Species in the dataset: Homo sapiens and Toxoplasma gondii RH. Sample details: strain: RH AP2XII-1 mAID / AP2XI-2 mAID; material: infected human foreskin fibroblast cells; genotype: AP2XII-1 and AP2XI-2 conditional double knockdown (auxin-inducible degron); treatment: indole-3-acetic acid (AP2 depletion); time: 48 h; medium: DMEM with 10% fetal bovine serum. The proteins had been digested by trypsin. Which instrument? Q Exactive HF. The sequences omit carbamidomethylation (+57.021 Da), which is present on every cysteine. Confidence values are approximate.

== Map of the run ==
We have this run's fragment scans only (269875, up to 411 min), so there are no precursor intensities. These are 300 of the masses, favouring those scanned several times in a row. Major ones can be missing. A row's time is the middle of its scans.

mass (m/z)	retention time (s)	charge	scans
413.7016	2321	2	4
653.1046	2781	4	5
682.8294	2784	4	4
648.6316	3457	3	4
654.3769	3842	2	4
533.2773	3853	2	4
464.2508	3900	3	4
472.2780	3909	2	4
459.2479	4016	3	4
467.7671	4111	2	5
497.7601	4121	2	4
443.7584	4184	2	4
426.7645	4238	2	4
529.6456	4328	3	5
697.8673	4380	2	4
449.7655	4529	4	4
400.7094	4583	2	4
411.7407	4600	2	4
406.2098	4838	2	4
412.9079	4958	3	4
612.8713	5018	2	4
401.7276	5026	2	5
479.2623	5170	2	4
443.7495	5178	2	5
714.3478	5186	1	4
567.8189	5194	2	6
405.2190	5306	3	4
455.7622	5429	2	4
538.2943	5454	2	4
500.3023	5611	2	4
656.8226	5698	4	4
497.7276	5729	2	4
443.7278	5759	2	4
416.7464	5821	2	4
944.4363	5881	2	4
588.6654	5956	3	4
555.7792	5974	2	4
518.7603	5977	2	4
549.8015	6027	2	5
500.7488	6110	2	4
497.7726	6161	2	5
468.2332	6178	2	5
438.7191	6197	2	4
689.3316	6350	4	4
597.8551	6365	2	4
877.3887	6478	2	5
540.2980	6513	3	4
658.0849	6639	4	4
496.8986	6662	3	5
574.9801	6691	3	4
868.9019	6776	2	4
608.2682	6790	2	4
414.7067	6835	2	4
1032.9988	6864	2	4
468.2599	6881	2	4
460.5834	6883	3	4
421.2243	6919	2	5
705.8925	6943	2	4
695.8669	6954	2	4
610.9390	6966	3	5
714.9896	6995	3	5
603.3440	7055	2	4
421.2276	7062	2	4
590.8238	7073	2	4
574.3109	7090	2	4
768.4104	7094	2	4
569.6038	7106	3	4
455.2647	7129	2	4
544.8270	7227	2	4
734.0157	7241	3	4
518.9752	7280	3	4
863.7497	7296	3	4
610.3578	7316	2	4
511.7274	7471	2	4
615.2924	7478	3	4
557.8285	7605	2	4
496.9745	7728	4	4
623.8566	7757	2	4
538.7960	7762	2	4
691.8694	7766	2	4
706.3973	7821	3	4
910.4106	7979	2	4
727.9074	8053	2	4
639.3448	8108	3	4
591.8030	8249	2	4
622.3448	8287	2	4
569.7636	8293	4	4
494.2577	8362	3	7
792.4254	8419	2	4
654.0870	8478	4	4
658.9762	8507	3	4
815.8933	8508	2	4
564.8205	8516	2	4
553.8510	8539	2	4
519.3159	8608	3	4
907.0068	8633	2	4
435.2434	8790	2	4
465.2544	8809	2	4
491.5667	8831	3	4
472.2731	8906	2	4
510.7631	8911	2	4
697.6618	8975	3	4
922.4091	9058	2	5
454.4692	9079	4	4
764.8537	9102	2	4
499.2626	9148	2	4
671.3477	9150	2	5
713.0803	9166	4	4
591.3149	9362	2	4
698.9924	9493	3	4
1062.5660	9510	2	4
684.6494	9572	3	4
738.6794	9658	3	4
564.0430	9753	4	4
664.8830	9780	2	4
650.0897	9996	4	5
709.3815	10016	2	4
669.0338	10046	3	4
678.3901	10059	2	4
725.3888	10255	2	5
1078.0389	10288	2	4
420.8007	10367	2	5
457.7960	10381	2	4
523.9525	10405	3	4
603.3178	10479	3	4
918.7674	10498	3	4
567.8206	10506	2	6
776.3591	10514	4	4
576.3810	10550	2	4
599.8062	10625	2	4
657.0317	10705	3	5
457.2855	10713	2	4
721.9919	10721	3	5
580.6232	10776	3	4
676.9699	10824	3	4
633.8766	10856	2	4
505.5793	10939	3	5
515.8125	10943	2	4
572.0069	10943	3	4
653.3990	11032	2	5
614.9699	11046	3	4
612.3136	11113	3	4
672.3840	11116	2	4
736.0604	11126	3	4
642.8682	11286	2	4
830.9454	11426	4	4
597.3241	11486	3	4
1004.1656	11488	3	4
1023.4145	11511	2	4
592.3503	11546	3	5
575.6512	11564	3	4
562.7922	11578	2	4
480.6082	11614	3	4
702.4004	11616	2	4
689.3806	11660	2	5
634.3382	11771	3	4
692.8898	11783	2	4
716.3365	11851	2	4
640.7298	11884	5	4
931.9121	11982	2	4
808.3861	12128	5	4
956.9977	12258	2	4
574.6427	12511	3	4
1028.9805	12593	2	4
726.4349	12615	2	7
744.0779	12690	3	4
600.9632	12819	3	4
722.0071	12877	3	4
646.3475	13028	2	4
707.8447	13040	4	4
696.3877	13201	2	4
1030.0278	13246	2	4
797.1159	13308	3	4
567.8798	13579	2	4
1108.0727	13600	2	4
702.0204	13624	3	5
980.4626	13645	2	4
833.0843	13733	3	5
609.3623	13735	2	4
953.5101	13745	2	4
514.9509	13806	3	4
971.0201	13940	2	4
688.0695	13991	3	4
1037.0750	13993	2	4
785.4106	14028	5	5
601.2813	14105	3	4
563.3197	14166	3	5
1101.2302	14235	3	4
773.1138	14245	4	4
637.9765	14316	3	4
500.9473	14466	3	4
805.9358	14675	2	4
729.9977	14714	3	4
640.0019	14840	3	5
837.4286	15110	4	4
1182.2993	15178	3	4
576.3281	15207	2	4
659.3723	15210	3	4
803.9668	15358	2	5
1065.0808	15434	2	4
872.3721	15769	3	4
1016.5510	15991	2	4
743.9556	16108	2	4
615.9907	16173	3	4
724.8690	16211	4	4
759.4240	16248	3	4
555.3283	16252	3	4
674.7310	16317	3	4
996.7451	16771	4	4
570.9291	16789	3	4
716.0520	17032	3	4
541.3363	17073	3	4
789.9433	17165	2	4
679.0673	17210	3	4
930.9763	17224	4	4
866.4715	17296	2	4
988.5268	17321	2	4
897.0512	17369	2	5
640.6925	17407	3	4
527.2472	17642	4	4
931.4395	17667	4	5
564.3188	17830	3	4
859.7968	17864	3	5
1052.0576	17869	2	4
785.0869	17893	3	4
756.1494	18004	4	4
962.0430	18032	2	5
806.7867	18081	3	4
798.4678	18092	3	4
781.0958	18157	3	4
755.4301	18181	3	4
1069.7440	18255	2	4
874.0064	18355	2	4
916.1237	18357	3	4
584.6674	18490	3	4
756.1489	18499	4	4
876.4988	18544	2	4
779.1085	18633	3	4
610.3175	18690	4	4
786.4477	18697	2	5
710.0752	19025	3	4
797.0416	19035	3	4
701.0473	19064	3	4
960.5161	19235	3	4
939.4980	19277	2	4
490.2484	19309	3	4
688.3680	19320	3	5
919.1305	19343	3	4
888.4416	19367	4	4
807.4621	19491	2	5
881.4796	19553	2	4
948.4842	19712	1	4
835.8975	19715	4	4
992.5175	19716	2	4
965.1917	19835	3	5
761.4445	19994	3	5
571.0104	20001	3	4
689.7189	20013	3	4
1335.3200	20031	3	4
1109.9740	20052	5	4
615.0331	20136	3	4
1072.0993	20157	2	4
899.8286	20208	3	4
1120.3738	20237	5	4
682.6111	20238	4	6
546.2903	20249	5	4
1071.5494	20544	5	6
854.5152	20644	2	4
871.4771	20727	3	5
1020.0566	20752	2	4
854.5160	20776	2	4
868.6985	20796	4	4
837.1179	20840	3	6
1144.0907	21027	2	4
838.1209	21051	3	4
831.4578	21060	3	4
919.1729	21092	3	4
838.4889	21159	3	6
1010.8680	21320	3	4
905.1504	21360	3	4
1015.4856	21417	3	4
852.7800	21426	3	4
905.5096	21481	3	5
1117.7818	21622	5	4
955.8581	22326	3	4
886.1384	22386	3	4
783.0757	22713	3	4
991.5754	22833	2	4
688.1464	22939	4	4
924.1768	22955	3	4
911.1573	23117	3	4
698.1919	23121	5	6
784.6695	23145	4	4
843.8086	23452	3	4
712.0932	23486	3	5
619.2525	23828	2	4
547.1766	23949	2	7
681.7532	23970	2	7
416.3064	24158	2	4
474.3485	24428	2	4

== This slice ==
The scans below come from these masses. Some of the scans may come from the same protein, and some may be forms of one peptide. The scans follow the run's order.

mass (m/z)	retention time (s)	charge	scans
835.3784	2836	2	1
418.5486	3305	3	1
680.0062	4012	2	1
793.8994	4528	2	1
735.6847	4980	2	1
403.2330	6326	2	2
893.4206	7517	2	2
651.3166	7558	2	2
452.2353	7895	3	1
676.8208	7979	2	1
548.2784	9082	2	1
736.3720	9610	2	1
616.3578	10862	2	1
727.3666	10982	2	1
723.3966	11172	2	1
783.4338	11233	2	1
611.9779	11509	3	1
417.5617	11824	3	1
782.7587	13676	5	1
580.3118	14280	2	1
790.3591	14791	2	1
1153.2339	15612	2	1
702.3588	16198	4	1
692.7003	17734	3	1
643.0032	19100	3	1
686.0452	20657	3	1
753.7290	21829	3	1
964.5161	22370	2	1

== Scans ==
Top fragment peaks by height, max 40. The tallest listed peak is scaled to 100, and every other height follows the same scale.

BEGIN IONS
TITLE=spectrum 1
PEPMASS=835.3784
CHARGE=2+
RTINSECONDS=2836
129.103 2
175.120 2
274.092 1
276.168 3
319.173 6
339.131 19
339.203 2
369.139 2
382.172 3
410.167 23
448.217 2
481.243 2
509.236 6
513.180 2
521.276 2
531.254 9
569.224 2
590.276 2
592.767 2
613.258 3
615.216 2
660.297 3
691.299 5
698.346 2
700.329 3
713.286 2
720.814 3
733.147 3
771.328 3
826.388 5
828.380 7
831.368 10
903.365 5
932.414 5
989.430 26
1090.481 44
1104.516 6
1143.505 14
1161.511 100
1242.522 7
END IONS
Peak assignments: 175.12 = y1 | 319.17 = y3 | 531.25 = y5 | 660.30 = y6 | 831.37 = y8 | 932.41 = y9 | 989.43 = y10 | 1090.48 = y11 | 1161.51 = y12 | 339.13 = b4 | 410.17 = b5 | 509.24 = b6 | 1143.51 = y12-H2O | 382.17 = a5 | 481.24 = a6 | 339.20 = int PAVA
Top hit: SN(-nh3)GPAVATGTGNEPDGSR (70%); or something else (30%)

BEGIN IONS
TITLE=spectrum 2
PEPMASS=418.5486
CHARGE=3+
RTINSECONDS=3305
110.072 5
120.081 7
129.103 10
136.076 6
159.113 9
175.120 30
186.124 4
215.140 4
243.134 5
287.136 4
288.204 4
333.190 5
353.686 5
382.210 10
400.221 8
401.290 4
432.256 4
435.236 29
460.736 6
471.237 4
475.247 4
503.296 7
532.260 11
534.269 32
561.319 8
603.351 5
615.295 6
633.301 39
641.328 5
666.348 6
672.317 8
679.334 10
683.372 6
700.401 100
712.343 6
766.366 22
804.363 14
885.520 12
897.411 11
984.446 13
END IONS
Peak assignments: 175.12 = y1 | 435.24 = y3 | 353.69 = y5(2+) | 460.74 = y7(2+) | 534.27 = y8(2+) | 804.36 = y6-NH3 | 159.11 = a2 | 120.08 = imm(F) | 136.08 = imm(Y)
Top hit: SVFVDRDPYR (99%)

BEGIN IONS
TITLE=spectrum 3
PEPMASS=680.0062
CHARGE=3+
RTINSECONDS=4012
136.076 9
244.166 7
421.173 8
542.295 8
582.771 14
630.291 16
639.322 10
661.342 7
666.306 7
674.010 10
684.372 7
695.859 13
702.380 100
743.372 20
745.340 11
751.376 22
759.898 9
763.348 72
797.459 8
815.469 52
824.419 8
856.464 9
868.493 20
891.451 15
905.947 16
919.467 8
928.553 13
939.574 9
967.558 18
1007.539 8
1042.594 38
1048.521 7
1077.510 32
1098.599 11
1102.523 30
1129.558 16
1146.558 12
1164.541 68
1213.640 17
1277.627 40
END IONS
Peak assignments: 666.31 = y6 | 763.35 = y7 | 891.45 = y8 | 1077.51 = y10 | 1164.54 = y11 | 582.77 = y11(2+) | 1277.63 = y12 | 639.32 = y12(2+) | 695.86 = y13(2+) | 759.90 = y14(2+) | 824.42 = y15(2+) | 905.95 = y16(2+) | 745.34 = y7-H2O | 751.38 = y14-NH3(2+) | 630.29 = b5-H2O | 743.37 = b6-H2O | 856.46 = b7-H2O | 1129.56 = b10-H2O | 674.01 = p-H2O(3+) | 421.17 = int YEQ | 136.08 = imm(Y)
Top hit: QVYEQLLSGEKPSSESEK (99%)
Probable co-eluting peptide: SAGVNIIPASTGAAK, 2+, precursor 678.88. Ions: 542.30 = b6 | 702.38 = y8 | 815.47 = y9 | 928.55 = y10 | 1042.59 = y11

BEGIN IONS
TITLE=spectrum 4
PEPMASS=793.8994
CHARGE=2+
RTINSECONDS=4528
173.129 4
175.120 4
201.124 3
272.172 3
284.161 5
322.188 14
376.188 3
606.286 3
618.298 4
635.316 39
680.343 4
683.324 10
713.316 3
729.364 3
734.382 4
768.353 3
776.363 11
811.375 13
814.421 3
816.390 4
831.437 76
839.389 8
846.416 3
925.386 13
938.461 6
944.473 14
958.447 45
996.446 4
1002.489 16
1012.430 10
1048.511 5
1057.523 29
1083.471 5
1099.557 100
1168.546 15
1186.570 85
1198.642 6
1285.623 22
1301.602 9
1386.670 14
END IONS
Peak assignments: 175.12 = y1 | 683.32 = y5 | 811.38 = y6 | 958.45 = y7 | 1057.52 = y8 | 1186.57 = y9 | 1285.62 = y10 | 1386.67 = y11 | 201.12 = b2 | 1168.55 = y9-H2O | 284.16 = b3-H2O | 173.13 = a2 | 376.19 = int EVF
Top hit: SLTVEVFQNQHER (98%)
Probable co-eluting peptide: LTADSPGNPVPTDFR, 2+, precursor 793.89. Ions: 322.19 = y2 | 635.32 = y5 | 734.38 = y6 | 831.44 = y7 | 1099.56 = y10

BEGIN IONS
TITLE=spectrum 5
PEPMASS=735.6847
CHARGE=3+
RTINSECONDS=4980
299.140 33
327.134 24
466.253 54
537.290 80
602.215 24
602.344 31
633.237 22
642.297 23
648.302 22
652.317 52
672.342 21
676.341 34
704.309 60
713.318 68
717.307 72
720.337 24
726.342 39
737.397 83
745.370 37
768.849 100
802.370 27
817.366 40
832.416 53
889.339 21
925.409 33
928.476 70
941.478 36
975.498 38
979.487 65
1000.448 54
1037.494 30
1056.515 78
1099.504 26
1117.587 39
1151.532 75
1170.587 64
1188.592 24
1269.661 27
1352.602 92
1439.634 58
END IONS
Peak assignments: 745.37 = y6 | 832.42 = y7 | 979.49 = y8 | 1151.53 = y10 | 648.30 = y12(2+) | 1352.60 = y13 | 1439.63 = y14 | 720.34 = y14(2+) | 768.85 = y15(2+) | 817.37 = y16-NH3(2+) | 1037.49 = b12-NH3 | 925.41 = b20-H2O(2+) | 299.14 = int NPS
Top hit: EALALGNPSGGSGDFSGNVHYR (90%)

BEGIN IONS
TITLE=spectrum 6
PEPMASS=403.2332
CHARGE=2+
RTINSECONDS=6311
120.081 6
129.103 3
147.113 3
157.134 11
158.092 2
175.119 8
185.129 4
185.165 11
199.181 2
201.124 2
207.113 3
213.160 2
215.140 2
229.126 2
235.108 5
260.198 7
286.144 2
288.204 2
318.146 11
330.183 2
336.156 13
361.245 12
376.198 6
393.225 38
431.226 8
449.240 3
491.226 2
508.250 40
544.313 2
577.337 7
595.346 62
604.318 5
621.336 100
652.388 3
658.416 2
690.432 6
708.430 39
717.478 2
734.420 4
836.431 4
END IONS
Peak assignments: 175.12 = y1 | 393.23 = y3 | 508.25 = y4 | 621.34 = y5 | 734.42 = y6 | 185.13 = b2 | 158.09 = y1-NH3 | 376.20 = y3-NH3 | 491.23 = y4-NH3 | 157.13 = a2 | 120.08 = imm(F)
Top hit: ALLDFAR (99%)

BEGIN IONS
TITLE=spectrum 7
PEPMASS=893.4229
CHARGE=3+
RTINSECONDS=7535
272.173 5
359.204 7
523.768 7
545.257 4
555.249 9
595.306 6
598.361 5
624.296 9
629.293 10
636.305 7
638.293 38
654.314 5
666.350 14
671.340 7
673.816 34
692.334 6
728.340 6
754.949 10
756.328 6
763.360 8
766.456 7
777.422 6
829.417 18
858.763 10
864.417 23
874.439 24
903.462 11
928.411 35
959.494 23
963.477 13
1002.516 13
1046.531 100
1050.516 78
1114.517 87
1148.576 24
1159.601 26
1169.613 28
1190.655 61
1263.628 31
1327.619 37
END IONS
Peak assignments: -
Top hit: no reliable match

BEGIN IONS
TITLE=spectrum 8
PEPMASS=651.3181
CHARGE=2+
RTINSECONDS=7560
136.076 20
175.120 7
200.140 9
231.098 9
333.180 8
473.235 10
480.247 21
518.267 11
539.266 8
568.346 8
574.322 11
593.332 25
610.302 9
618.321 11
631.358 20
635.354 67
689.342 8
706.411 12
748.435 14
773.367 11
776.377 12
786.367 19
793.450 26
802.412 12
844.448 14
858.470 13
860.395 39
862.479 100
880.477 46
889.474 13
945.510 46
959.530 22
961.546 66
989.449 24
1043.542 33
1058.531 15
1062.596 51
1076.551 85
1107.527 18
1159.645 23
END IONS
Peak assignments: 333.18 = y3 | 480.25 = y4 | 593.33 = y5 | 706.41 = y6 | 793.45 = y7 | 880.48 = y8 | 1043.54 = y9 | 200.14 = y2-H2O | 862.48 = y8-H2O | 231.10 = a2 | 136.08 = imm(Y)
Top hit: EEYSSLLFDAK (99%)
Probable co-eluting peptide: AAPTVNLPSLYR, 2+, precursor 651.37. Ions: 175.12 = y1 | 635.35 = y5 | 748.44 = y6 | 961.55 = y8 | 1062.60 = y9 | 1159.65 = y10

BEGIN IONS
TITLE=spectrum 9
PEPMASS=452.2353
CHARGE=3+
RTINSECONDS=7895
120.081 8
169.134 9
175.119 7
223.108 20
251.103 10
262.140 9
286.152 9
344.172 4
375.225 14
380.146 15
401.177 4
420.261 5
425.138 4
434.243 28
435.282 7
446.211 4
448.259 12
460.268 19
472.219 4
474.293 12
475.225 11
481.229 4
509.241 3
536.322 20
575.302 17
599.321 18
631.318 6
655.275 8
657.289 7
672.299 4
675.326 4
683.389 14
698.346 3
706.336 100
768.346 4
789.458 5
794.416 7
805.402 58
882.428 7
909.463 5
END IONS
Peak assignments: 175.12 = y1 | 536.32 = y4 | 683.39 = y5 | 446.21 = b4 | 672.30 = b6 | 794.42 = y6-H2O | 655.28 = b6-NH3 | 120.08 = imm(F)
Top hit: MKDAPEFTFLR (90%)

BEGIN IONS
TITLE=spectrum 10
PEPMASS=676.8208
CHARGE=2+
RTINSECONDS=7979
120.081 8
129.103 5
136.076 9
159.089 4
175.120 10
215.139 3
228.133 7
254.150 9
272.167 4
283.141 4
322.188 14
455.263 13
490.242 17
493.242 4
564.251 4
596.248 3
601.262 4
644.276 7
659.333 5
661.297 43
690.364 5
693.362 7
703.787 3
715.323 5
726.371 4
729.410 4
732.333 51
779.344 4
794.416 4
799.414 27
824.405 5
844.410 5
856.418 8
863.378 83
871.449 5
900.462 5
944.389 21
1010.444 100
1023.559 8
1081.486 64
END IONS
Peak assignments: 175.12 = y1 | 564.25 = y4 | 661.30 = y5 | 732.33 = y6 | 863.38 = y7 | 1010.44 = y8 | 1081.49 = y9 | 644.28 = y5-NH3 | 254.15 = b3-H2O | 215.14 = int TL | 120.08 = imm(F)
Top hit: GTLAFMAPEMER (99%)

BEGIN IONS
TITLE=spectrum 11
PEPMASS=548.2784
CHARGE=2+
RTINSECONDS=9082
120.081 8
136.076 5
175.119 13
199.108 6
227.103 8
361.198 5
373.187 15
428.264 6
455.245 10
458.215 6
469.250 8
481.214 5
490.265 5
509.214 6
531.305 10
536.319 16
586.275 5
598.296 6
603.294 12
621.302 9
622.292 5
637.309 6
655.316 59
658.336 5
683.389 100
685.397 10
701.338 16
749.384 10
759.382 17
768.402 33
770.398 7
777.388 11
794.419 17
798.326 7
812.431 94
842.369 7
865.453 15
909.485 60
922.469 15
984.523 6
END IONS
Compared with scan 9, the neutral mass is about 259.14 Da lighter. The peaks in common include that scan's y1, y4 and y5.
Peak assignments: 175.12 = y1 | 536.32 = y4 | 683.39 = y5 | 812.43 = y6 | 909.49 = y7 | 455.25 = y7(2+) | 794.42 = y6-H2O | 199.11 = int PE-CO | 227.10 = int PE | 622.29 = int PEFTF | 120.08 = imm(F)
Top hit: DAPEFTFLR (99%)

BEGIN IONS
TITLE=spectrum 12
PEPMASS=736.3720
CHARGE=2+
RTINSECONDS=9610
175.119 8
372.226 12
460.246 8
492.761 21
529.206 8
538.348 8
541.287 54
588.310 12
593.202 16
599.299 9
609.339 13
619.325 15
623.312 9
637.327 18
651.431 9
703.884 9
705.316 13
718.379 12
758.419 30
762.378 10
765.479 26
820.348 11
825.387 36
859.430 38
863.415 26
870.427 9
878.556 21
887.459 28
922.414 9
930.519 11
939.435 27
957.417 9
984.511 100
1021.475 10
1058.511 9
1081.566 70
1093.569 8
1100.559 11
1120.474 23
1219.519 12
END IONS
Peak assignments: 175.12 = y1 | 588.31 = y5 | 758.42 = y7 | 887.46 = y8 | 984.51 = y9 | 492.76 = y9(2+) | 1081.57 = y10 | 541.29 = y10(2+) | 870.43 = y8-NH3
Top hit: FGWPPEAVADNIR (99%)

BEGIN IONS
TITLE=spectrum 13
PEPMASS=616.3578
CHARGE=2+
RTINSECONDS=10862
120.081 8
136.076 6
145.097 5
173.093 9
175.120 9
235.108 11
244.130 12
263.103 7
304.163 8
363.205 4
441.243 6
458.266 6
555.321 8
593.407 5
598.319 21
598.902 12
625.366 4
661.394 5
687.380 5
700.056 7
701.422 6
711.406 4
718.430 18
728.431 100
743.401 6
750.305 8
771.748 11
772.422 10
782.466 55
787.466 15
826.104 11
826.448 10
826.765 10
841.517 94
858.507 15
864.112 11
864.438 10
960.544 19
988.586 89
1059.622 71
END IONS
Peak assignments: 175.12 = y1 | 304.16 = y2 | 728.43 = y6 | 841.52 = y7 | 988.59 = y8 | 1059.62 = y9 | 173.09 = b2 | 244.13 = b3 | 598.32 = y5-NH3 | 711.41 = y6-NH3 | 145.10 = a2 | 120.08 = imm(F)
Top hit: TAAFLLPTLER (99%)

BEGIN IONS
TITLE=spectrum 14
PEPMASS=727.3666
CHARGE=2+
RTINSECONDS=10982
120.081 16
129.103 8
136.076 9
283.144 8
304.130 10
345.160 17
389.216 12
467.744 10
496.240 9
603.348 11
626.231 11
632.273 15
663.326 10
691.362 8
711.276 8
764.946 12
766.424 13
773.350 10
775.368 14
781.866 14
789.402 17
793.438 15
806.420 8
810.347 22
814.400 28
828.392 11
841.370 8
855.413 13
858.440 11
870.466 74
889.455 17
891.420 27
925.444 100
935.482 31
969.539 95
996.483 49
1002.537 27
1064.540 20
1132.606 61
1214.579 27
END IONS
Peak assignments: 496.24 = y4 | 828.39 = y7 | 925.44 = y8 | 996.48 = y9 | 345.16 = b3 | 129.10 = y1-H2O | 632.27 = int PFNASD | 120.08 = imm(F)
Top hit: ALCLAPFNASDFK (90%)

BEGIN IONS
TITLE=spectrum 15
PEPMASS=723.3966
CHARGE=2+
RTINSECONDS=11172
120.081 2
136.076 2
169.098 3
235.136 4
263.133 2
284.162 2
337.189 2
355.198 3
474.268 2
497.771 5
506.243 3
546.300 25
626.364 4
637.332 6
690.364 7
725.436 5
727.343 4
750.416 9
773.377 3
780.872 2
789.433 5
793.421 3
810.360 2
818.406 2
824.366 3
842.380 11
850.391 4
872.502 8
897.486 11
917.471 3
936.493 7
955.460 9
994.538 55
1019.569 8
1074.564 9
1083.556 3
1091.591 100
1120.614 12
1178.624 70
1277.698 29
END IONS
Peak assignments: 474.27 = y4 | 637.33 = y5 | 750.42 = y6 | 897.49 = y7 | 994.54 = y8 | 497.77 = y8(2+) | 1091.59 = y9 | 546.30 = y9(2+) | 1178.62 = y10 | 1277.70 = y11 | 169.10 = b2 | 355.20 = b4 | 1074.56 = y9-NH3 | 337.19 = b4-H2O | 284.16 = int PVS | 120.08 = imm(F) | 136.08 = imm(Y)
Top hit: APVSPPFLYGLER (99%)

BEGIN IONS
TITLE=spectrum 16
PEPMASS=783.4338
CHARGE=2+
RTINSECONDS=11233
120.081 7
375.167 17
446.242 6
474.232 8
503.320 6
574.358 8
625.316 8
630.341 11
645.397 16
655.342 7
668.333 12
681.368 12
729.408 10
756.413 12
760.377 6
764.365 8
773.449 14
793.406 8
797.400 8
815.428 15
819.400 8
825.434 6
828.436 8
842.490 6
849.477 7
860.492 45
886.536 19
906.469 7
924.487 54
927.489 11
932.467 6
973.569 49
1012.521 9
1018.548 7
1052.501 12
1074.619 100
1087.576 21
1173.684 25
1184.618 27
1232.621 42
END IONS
Peak assignments: 503.32 = y5 | 574.36 = y6 | 645.40 = y7 | 773.45 = y8 | 886.54 = y9 | 973.57 = y10 | 1074.62 = y11 | 1173.68 = y12 | 793.41 = b8 | 375.17 = b4-H2O | 474.23 = b5-H2O | 120.08 = imm(F)
Top hit: SGFTVTSLQAATAALK (99%)

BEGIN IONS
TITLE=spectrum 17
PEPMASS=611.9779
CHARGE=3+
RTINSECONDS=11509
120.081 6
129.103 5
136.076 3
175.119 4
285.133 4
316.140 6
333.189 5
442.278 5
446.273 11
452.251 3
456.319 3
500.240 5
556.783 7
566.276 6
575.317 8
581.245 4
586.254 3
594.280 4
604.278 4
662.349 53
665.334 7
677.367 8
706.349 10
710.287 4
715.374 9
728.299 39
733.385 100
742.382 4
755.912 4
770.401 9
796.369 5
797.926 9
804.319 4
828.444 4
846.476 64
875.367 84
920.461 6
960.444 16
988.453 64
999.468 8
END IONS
Peak assignments: 175.12 = y1 | 333.19 = y3 | 446.27 = y4 | 575.32 = y5 | 662.35 = y6 | 733.39 = y7 | 846.48 = y8 | 285.13 = b2 | 728.30 = b7 | 875.37 = b8 | 988.45 = b9 | 715.37 = y7-H2O | 710.29 = b7-H2O | 120.08 = imm(F)
Top hit: FHAGEADFLLASELASR (99%)

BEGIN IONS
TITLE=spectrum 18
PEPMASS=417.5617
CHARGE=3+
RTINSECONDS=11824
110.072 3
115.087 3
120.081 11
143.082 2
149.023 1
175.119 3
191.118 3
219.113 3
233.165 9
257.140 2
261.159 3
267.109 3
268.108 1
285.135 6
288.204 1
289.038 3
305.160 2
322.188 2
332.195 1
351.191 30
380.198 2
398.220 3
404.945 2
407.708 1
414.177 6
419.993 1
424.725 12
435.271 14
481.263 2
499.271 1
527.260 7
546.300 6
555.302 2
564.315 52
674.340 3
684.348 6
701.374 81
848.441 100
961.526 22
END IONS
Peak assignments: 175.12 = y1 | 322.19 = y2 | 435.27 = y3 | 564.32 = y4 | 701.37 = y5 | 351.19 = y5(2+) | 848.44 = y6 | 424.73 = y6(2+) | 961.53 = y7 | 481.26 = y7(2+) | 143.08 = b2 | 305.16 = y2-NH3 | 546.30 = y4-H2O | 684.35 = y5-NH3 | 115.09 = a2 | 191.12 = int AF-CO | 219.11 = int AF | 233.17 = int FL-CO | 257.14 = int FH-CO | 261.16 = int FL | 267.11 = int HE | 285.14 = int FH | 332.20 = int AFL | 398.22 = int LFH | 414.18 = int FHE | 527.26 = int LFHE | 110.07 = imm(H) | 120.08 = imm(F)
Top hit: AAFLFHEIFR (99%)

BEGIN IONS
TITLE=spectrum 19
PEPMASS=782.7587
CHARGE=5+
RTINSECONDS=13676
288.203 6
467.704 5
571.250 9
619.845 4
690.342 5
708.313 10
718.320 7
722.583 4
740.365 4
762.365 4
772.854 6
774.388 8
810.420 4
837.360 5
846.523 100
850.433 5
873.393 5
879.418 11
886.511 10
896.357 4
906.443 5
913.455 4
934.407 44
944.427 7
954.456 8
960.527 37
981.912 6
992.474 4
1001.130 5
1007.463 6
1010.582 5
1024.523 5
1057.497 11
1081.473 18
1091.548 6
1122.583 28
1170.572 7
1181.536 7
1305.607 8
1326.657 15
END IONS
Peak assignments: -
Top hit: unidentified

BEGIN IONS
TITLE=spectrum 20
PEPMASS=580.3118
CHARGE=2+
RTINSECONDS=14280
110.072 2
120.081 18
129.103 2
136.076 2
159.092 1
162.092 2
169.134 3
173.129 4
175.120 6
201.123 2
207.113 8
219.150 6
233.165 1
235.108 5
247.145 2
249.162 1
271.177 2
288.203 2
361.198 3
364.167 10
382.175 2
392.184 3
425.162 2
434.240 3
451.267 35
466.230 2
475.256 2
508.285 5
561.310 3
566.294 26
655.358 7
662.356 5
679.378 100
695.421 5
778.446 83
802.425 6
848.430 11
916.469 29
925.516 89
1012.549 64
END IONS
Peak assignments: 175.12 = y1 | 288.20 = y2 | 451.27 = y3 | 566.29 = y4 | 679.38 = y5 | 778.45 = y6 | 925.52 = y7 | 1012.55 = y8 | 235.11 = b2 | 382.18 = b3 | 271.18 = y2-NH3 | 434.24 = y3-NH3 | 662.36 = y5-NH3 | 364.17 = b3-H2O | 207.11 = a2 | 219.15 = int FV-CO | 247.15 = int FV | 392.18 = int LDY | 475.26 = int FVLD | 120.08 = imm(F) | 136.08 = imm(Y)
Top hit: FSFVLDYLR (99%)

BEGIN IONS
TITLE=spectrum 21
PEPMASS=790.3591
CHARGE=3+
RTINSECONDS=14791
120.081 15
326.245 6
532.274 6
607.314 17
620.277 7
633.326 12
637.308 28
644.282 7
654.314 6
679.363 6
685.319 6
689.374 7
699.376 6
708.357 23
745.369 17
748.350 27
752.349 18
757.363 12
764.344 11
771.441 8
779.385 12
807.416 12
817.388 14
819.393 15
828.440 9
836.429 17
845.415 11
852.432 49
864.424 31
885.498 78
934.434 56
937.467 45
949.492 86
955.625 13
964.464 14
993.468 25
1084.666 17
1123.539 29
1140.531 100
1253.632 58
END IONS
Peak assignments: 637.31 = y5 | 708.36 = y6 | 836.43 = y7 | 937.47 = y8 | 1123.54 = y9 | 819.39 = y7-NH3 | 120.08 = imm(F)
Top hit: ASDPEPNNCFLWTQAFLDDK as its M+1 isotope (85%); or something else (15%)

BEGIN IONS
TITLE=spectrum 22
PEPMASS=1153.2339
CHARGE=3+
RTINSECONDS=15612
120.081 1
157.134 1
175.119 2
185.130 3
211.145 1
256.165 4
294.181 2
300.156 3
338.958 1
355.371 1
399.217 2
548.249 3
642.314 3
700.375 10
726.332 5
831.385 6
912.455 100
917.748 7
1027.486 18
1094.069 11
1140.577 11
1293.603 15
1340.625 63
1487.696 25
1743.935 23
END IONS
Peak assignments: 175.12 = y1 | 399.22 = y3 | 700.38 = y6 | 912.46 = y8 | 1027.49 = y9 | 1140.58 = y10 | 1340.63 = y25(2+) | 185.13 = b2 | 256.17 = b3 | 157.13 = a2 | 294.18 = int PPV | 300.16 = int AID | 120.08 = imm(F)
Top hit: ALAIDPPVPPPALGFADEDDSLDLDPDTSLHSR as its M+1 isotope (90%)

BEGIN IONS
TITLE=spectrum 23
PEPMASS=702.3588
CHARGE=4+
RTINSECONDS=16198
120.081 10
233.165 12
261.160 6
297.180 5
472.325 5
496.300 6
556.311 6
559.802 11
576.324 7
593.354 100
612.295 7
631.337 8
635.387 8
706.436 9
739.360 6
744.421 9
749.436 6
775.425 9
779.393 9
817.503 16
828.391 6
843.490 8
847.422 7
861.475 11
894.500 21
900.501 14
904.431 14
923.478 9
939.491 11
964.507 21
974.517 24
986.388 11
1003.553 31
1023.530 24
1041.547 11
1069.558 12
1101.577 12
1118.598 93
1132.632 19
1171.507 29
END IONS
Peak assignments: 496.30 = y4 | 593.35 = y5 | 297.18 = y5(2+) | 706.44 = y6 | 894.50 = y8 | 1023.53 = y9 | 612.30 = b6 | 1171.51 = b11 | 576.32 = y5-NH3
Top hit: IPDATNLSDEDIEKQLEGMLPAHLR as its M+1 isotope (85%); or something else (15%)

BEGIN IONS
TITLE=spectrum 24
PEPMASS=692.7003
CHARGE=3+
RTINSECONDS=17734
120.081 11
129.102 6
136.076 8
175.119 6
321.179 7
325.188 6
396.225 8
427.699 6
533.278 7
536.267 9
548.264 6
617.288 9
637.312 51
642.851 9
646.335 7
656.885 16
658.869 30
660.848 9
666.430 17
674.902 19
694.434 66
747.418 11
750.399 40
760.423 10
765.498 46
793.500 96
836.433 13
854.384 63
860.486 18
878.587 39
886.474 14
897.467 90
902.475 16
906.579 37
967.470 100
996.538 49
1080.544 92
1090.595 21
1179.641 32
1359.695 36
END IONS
Peak assignments: 321.18 = y3 | 536.27 = y5 | 637.31 = y6 | 750.40 = y7 | 897.47 = y8 | 996.54 = y9 | 854.38 = b7 | 427.70 = b7(2+) | 967.47 = b8 | 1080.54 = b9 | 1179.64 = b10 | 129.10 = y1-H2O | 660.85 = y12-NH3(2+) | 760.42 = y14-H2O(2+) | 120.08 = imm(F)
Top hit: LQHCLSDLLVFLTNTSSK (90%)

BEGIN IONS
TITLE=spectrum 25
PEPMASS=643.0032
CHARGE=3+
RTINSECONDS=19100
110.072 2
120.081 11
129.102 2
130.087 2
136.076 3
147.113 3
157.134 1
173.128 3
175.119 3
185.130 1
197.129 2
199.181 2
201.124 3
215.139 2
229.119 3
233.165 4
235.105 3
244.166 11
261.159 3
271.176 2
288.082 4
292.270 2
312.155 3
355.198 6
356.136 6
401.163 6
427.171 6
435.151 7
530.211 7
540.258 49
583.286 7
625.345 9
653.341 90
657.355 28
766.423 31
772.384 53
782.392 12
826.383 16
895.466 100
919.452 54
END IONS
Peak assignments: 147.11 = y1 | 244.17 = y2 | 657.36 = y6 | 772.38 = y7 | 919.45 = y8 | 356.14 = b2 | 427.17 = b3 | 540.26 = b4 | 653.34 = b5 | 766.42 = b6 | 895.47 = b7 | 129.10 = y1-H2O | 130.09 = y1-NH3 | 355.20 = y3-NH3 | 625.35 = a5 | 157.13 = int AL-CO | 185.13 = int AL | 201.12 = int DL-CO | 229.12 = int DL | 233.17 = int LF-CO | 261.16 = int LF | 288.08 = int DGD | 435.15 = int FDGD | 110.07 = imm(H) | 120.08 = imm(F)
Top hit: HW(diox)ALLIELFDGDLQPK (90%)

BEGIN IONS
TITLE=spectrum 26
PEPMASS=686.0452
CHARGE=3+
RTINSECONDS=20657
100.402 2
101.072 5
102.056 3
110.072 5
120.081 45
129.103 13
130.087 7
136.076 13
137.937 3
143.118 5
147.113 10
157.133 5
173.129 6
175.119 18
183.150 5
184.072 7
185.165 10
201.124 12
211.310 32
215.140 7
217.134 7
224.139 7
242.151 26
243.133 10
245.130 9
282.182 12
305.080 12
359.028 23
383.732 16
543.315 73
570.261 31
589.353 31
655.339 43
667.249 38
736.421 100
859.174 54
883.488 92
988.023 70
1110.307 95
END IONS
Peak assignments: 147.11 = y1 | 589.35 = y5 | 736.42 = y6 | 883.49 = y7 | 543.32 = b5 | 129.10 = y1-H2O | 130.09 = y1-NH3 | 101.07 = imm(Q) | 120.08 = imm(F)
Top hit: KDISVLQFNQFFTDILK (90%)

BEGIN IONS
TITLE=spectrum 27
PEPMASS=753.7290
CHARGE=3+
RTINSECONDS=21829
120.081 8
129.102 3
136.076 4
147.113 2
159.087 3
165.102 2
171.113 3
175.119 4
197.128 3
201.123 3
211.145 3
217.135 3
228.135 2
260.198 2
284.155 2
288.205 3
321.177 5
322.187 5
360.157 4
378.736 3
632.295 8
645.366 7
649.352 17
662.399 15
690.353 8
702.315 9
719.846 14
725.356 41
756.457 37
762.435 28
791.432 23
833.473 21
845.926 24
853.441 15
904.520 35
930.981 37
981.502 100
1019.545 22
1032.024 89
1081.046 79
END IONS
Peak assignments: 175.12 = y1 | 322.19 = y2 | 662.40 = y5 | 904.52 = y7 | 1019.55 = y8 | 845.93 = y13(2+) | 930.98 = y15(2+) | 981.50 = y16(2+) | 1032.02 = y17(2+) | 197.13 = b2 | 645.37 = y5-NH3 | 171.11 = int GI | 228.14 = int NI | 360.16 = int PFD | 120.08 = imm(F) | 136.08 = imm(Y)
Top hit: VPTTGIIEYPFDLENIIFR plus a sodium ion in place of a proton (+21.982 Da), site not determined (90%)

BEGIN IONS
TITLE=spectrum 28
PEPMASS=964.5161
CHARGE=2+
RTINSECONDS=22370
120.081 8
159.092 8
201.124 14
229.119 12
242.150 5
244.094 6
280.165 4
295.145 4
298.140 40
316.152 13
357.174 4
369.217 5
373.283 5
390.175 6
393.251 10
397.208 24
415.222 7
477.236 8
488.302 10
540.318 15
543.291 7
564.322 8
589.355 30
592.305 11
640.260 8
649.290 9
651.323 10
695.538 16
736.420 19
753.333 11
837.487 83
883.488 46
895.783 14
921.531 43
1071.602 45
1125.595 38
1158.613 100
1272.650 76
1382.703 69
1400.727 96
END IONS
Relative to scan 26, this peptide measures about 128.10 Da lighter. Recurring here: scan 26's y5, y6 and y7. Moved by the same mass: that scan's b5 to 415.22 (b4 here).
Peak assignments: 373.28 = y3 | 488.30 = y4 | 589.36 = y5 | 736.42 = y6 | 883.49 = y7 | 1125.60 = y9 | 1272.65 = y10 | 1400.73 = y11 | 229.12 = b2 | 316.15 = b3 | 415.22 = b4 | 1382.70 = y11-H2O | 298.14 = b3-H2O | 397.21 = b4-H2O | 201.12 = a2 | 242.15 = int LQ | 295.15 = int FF | 390.18 = int QFN | 477.24 = int FTDI | 120.08 = imm(F)
Top hit: DISVLQFNQFFTDILK (99%)

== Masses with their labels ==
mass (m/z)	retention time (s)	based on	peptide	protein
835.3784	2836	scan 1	SN(-nh3)GPAVATGTGNEPDGSR (uncertain)	Zinc finger (CCCH type) motif-containing protein (V4ZCD1), if the peptide is right
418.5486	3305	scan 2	SVFVDRDPYR	Zinc finger (CCCH type) motif-containing protein (V4ZCD1)
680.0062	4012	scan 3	QVYEQLLSGEKPSSESEK	Protein kinase domain-containing protein (A0A7J6KF98)
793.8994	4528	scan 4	SLTVEVFQNQHER	Zinc finger (CCCH type) motif-containing protein (V4ZCD1)
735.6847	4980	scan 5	EALALGNPSGGSGDFSGNVHYR	Zinc finger (CCCH type) motif-containing protein (V4ZCD1)
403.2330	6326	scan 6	ALLDFAR	Protein kinase domain-containing protein (A0A7J6KF98)
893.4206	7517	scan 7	no label	-
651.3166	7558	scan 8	EEYSSLLFDAK	Protein kinase domain-containing protein (A0A7J6KF98)
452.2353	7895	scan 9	MKDAPEFTFLR	Protein kinase domain-containing protein (A0A7J6KF98)
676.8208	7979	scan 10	GTLAFMAPEMER	Protein kinase domain-containing protein (A0A7J6KF98)
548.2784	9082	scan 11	DAPEFTFLR	Protein kinase domain-containing protein (A0A7J6KF98)
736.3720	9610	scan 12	FGWPPEAVADNIR	Protein kinase domain-containing protein (A0A7J6KF98)
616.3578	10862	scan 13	TAAFLLPTLER	DEAD/DEAH box RNA helicase family protein (B9QLU2)
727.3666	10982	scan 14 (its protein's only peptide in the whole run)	ALCLAPFNASDFK	Transmembrane protein (A0A0F7V2X0) (rests on one peptide)
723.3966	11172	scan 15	APVSPPFLYGLER	Protein kinase domain-containing protein (A0A7J6KF98)
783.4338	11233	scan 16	SGFTVTSLQAATAALK	DEAD/DEAH box RNA helicase family protein (B9QLU2)
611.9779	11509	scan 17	FHAGEADFLLASELASR	DEAD/DEAH box RNA helicase family protein (B9QLU2)
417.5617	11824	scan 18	AAFLFHEIFR	Protein kinase domain-containing protein (A0A7J6KF98)
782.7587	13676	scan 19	no label	-
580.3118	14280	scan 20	FSFVLDYLR	Zinc finger (CCCH type) motif-containing protein (V4ZCD1)
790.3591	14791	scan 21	ASDPEPNNCFLWTQAFLDDK as its M+1 isotope	Protein kinase domain-containing protein (A0A7J6KF98)
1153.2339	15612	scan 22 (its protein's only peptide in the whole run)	ALAIDPPVPPPALGFADEDDSLDLDPDTSLHSR as its M+1 isotope	Transmembrane protein (A0A0F7V2X0) (rests on one peptide)
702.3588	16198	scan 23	IPDATNLSDEDIEKQLEGMLPAHLR as its M+1 isotope	Protein kinase domain-containing protein (A0A7J6KF98)
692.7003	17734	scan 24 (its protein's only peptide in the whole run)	LQHCLSDLLVFLTNTSSK	Origin recognition complex subunit 2 protein (A0A7J6JWD8) (rests on one peptide)
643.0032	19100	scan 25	HW(diox)ALLIELFDGDLQPK	Protein kinase domain-containing protein (A0A7J6KF98)
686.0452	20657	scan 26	KDISVLQFNQFFTDILK	Protein kinase domain-containing protein (A0A7J6KF98)
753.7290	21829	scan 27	VPTTGIIEYPFDLENIIFR + a sodium ion in place of a proton (+21.982 Da) (site open)	GNA11 (or a close relative)
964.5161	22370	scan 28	DISVLQFNQFFTDILK	Protein kinase domain-containing protein (A0A7J6KF98)

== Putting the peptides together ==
- Scans 2, 4, 5 and 20: 4 peptides of Zinc finger (CCCH type) motif-containing protein (TGVEG_202900, V4ZCD1, Toxoplasma gondii). These scans cover residues 185-203, 221-242 and 1100-1112 of its 1298 residues. Scan 1 may belong here too.
- Scans 3, 6, 8, 9, 10, 11, 12, 15, 18, 21, 23, 25, 26 and 28: 14 peptides of Protein kinase domain-containing protein (TGRH88_021050, A0A7J6KF98, Toxoplasma gondii). These scans cover residues 286-301, 398-409, 457-467, 595-601, 781-798, 895-918, 946-970, 977-989, 1023-1032, 1039-1055 and 1112-1131 of its 1136 residues.
- Scans 13, 16 and 17: 3 peptides of DEAD/DEAH box RNA helicase family protein (BN1205_070640, B9QLU2, Toxoplasma gondii). These scans cover residues 272-282, 455-470 and 548-564 of its 959 residues.
- Scans 14 and 22: 2 peptides of Transmembrane protein (BN1205_062580, A0A0F7V2X0, Toxoplasma gondii). These scans cover residues 10-22 and 70-102 of its 332 residues.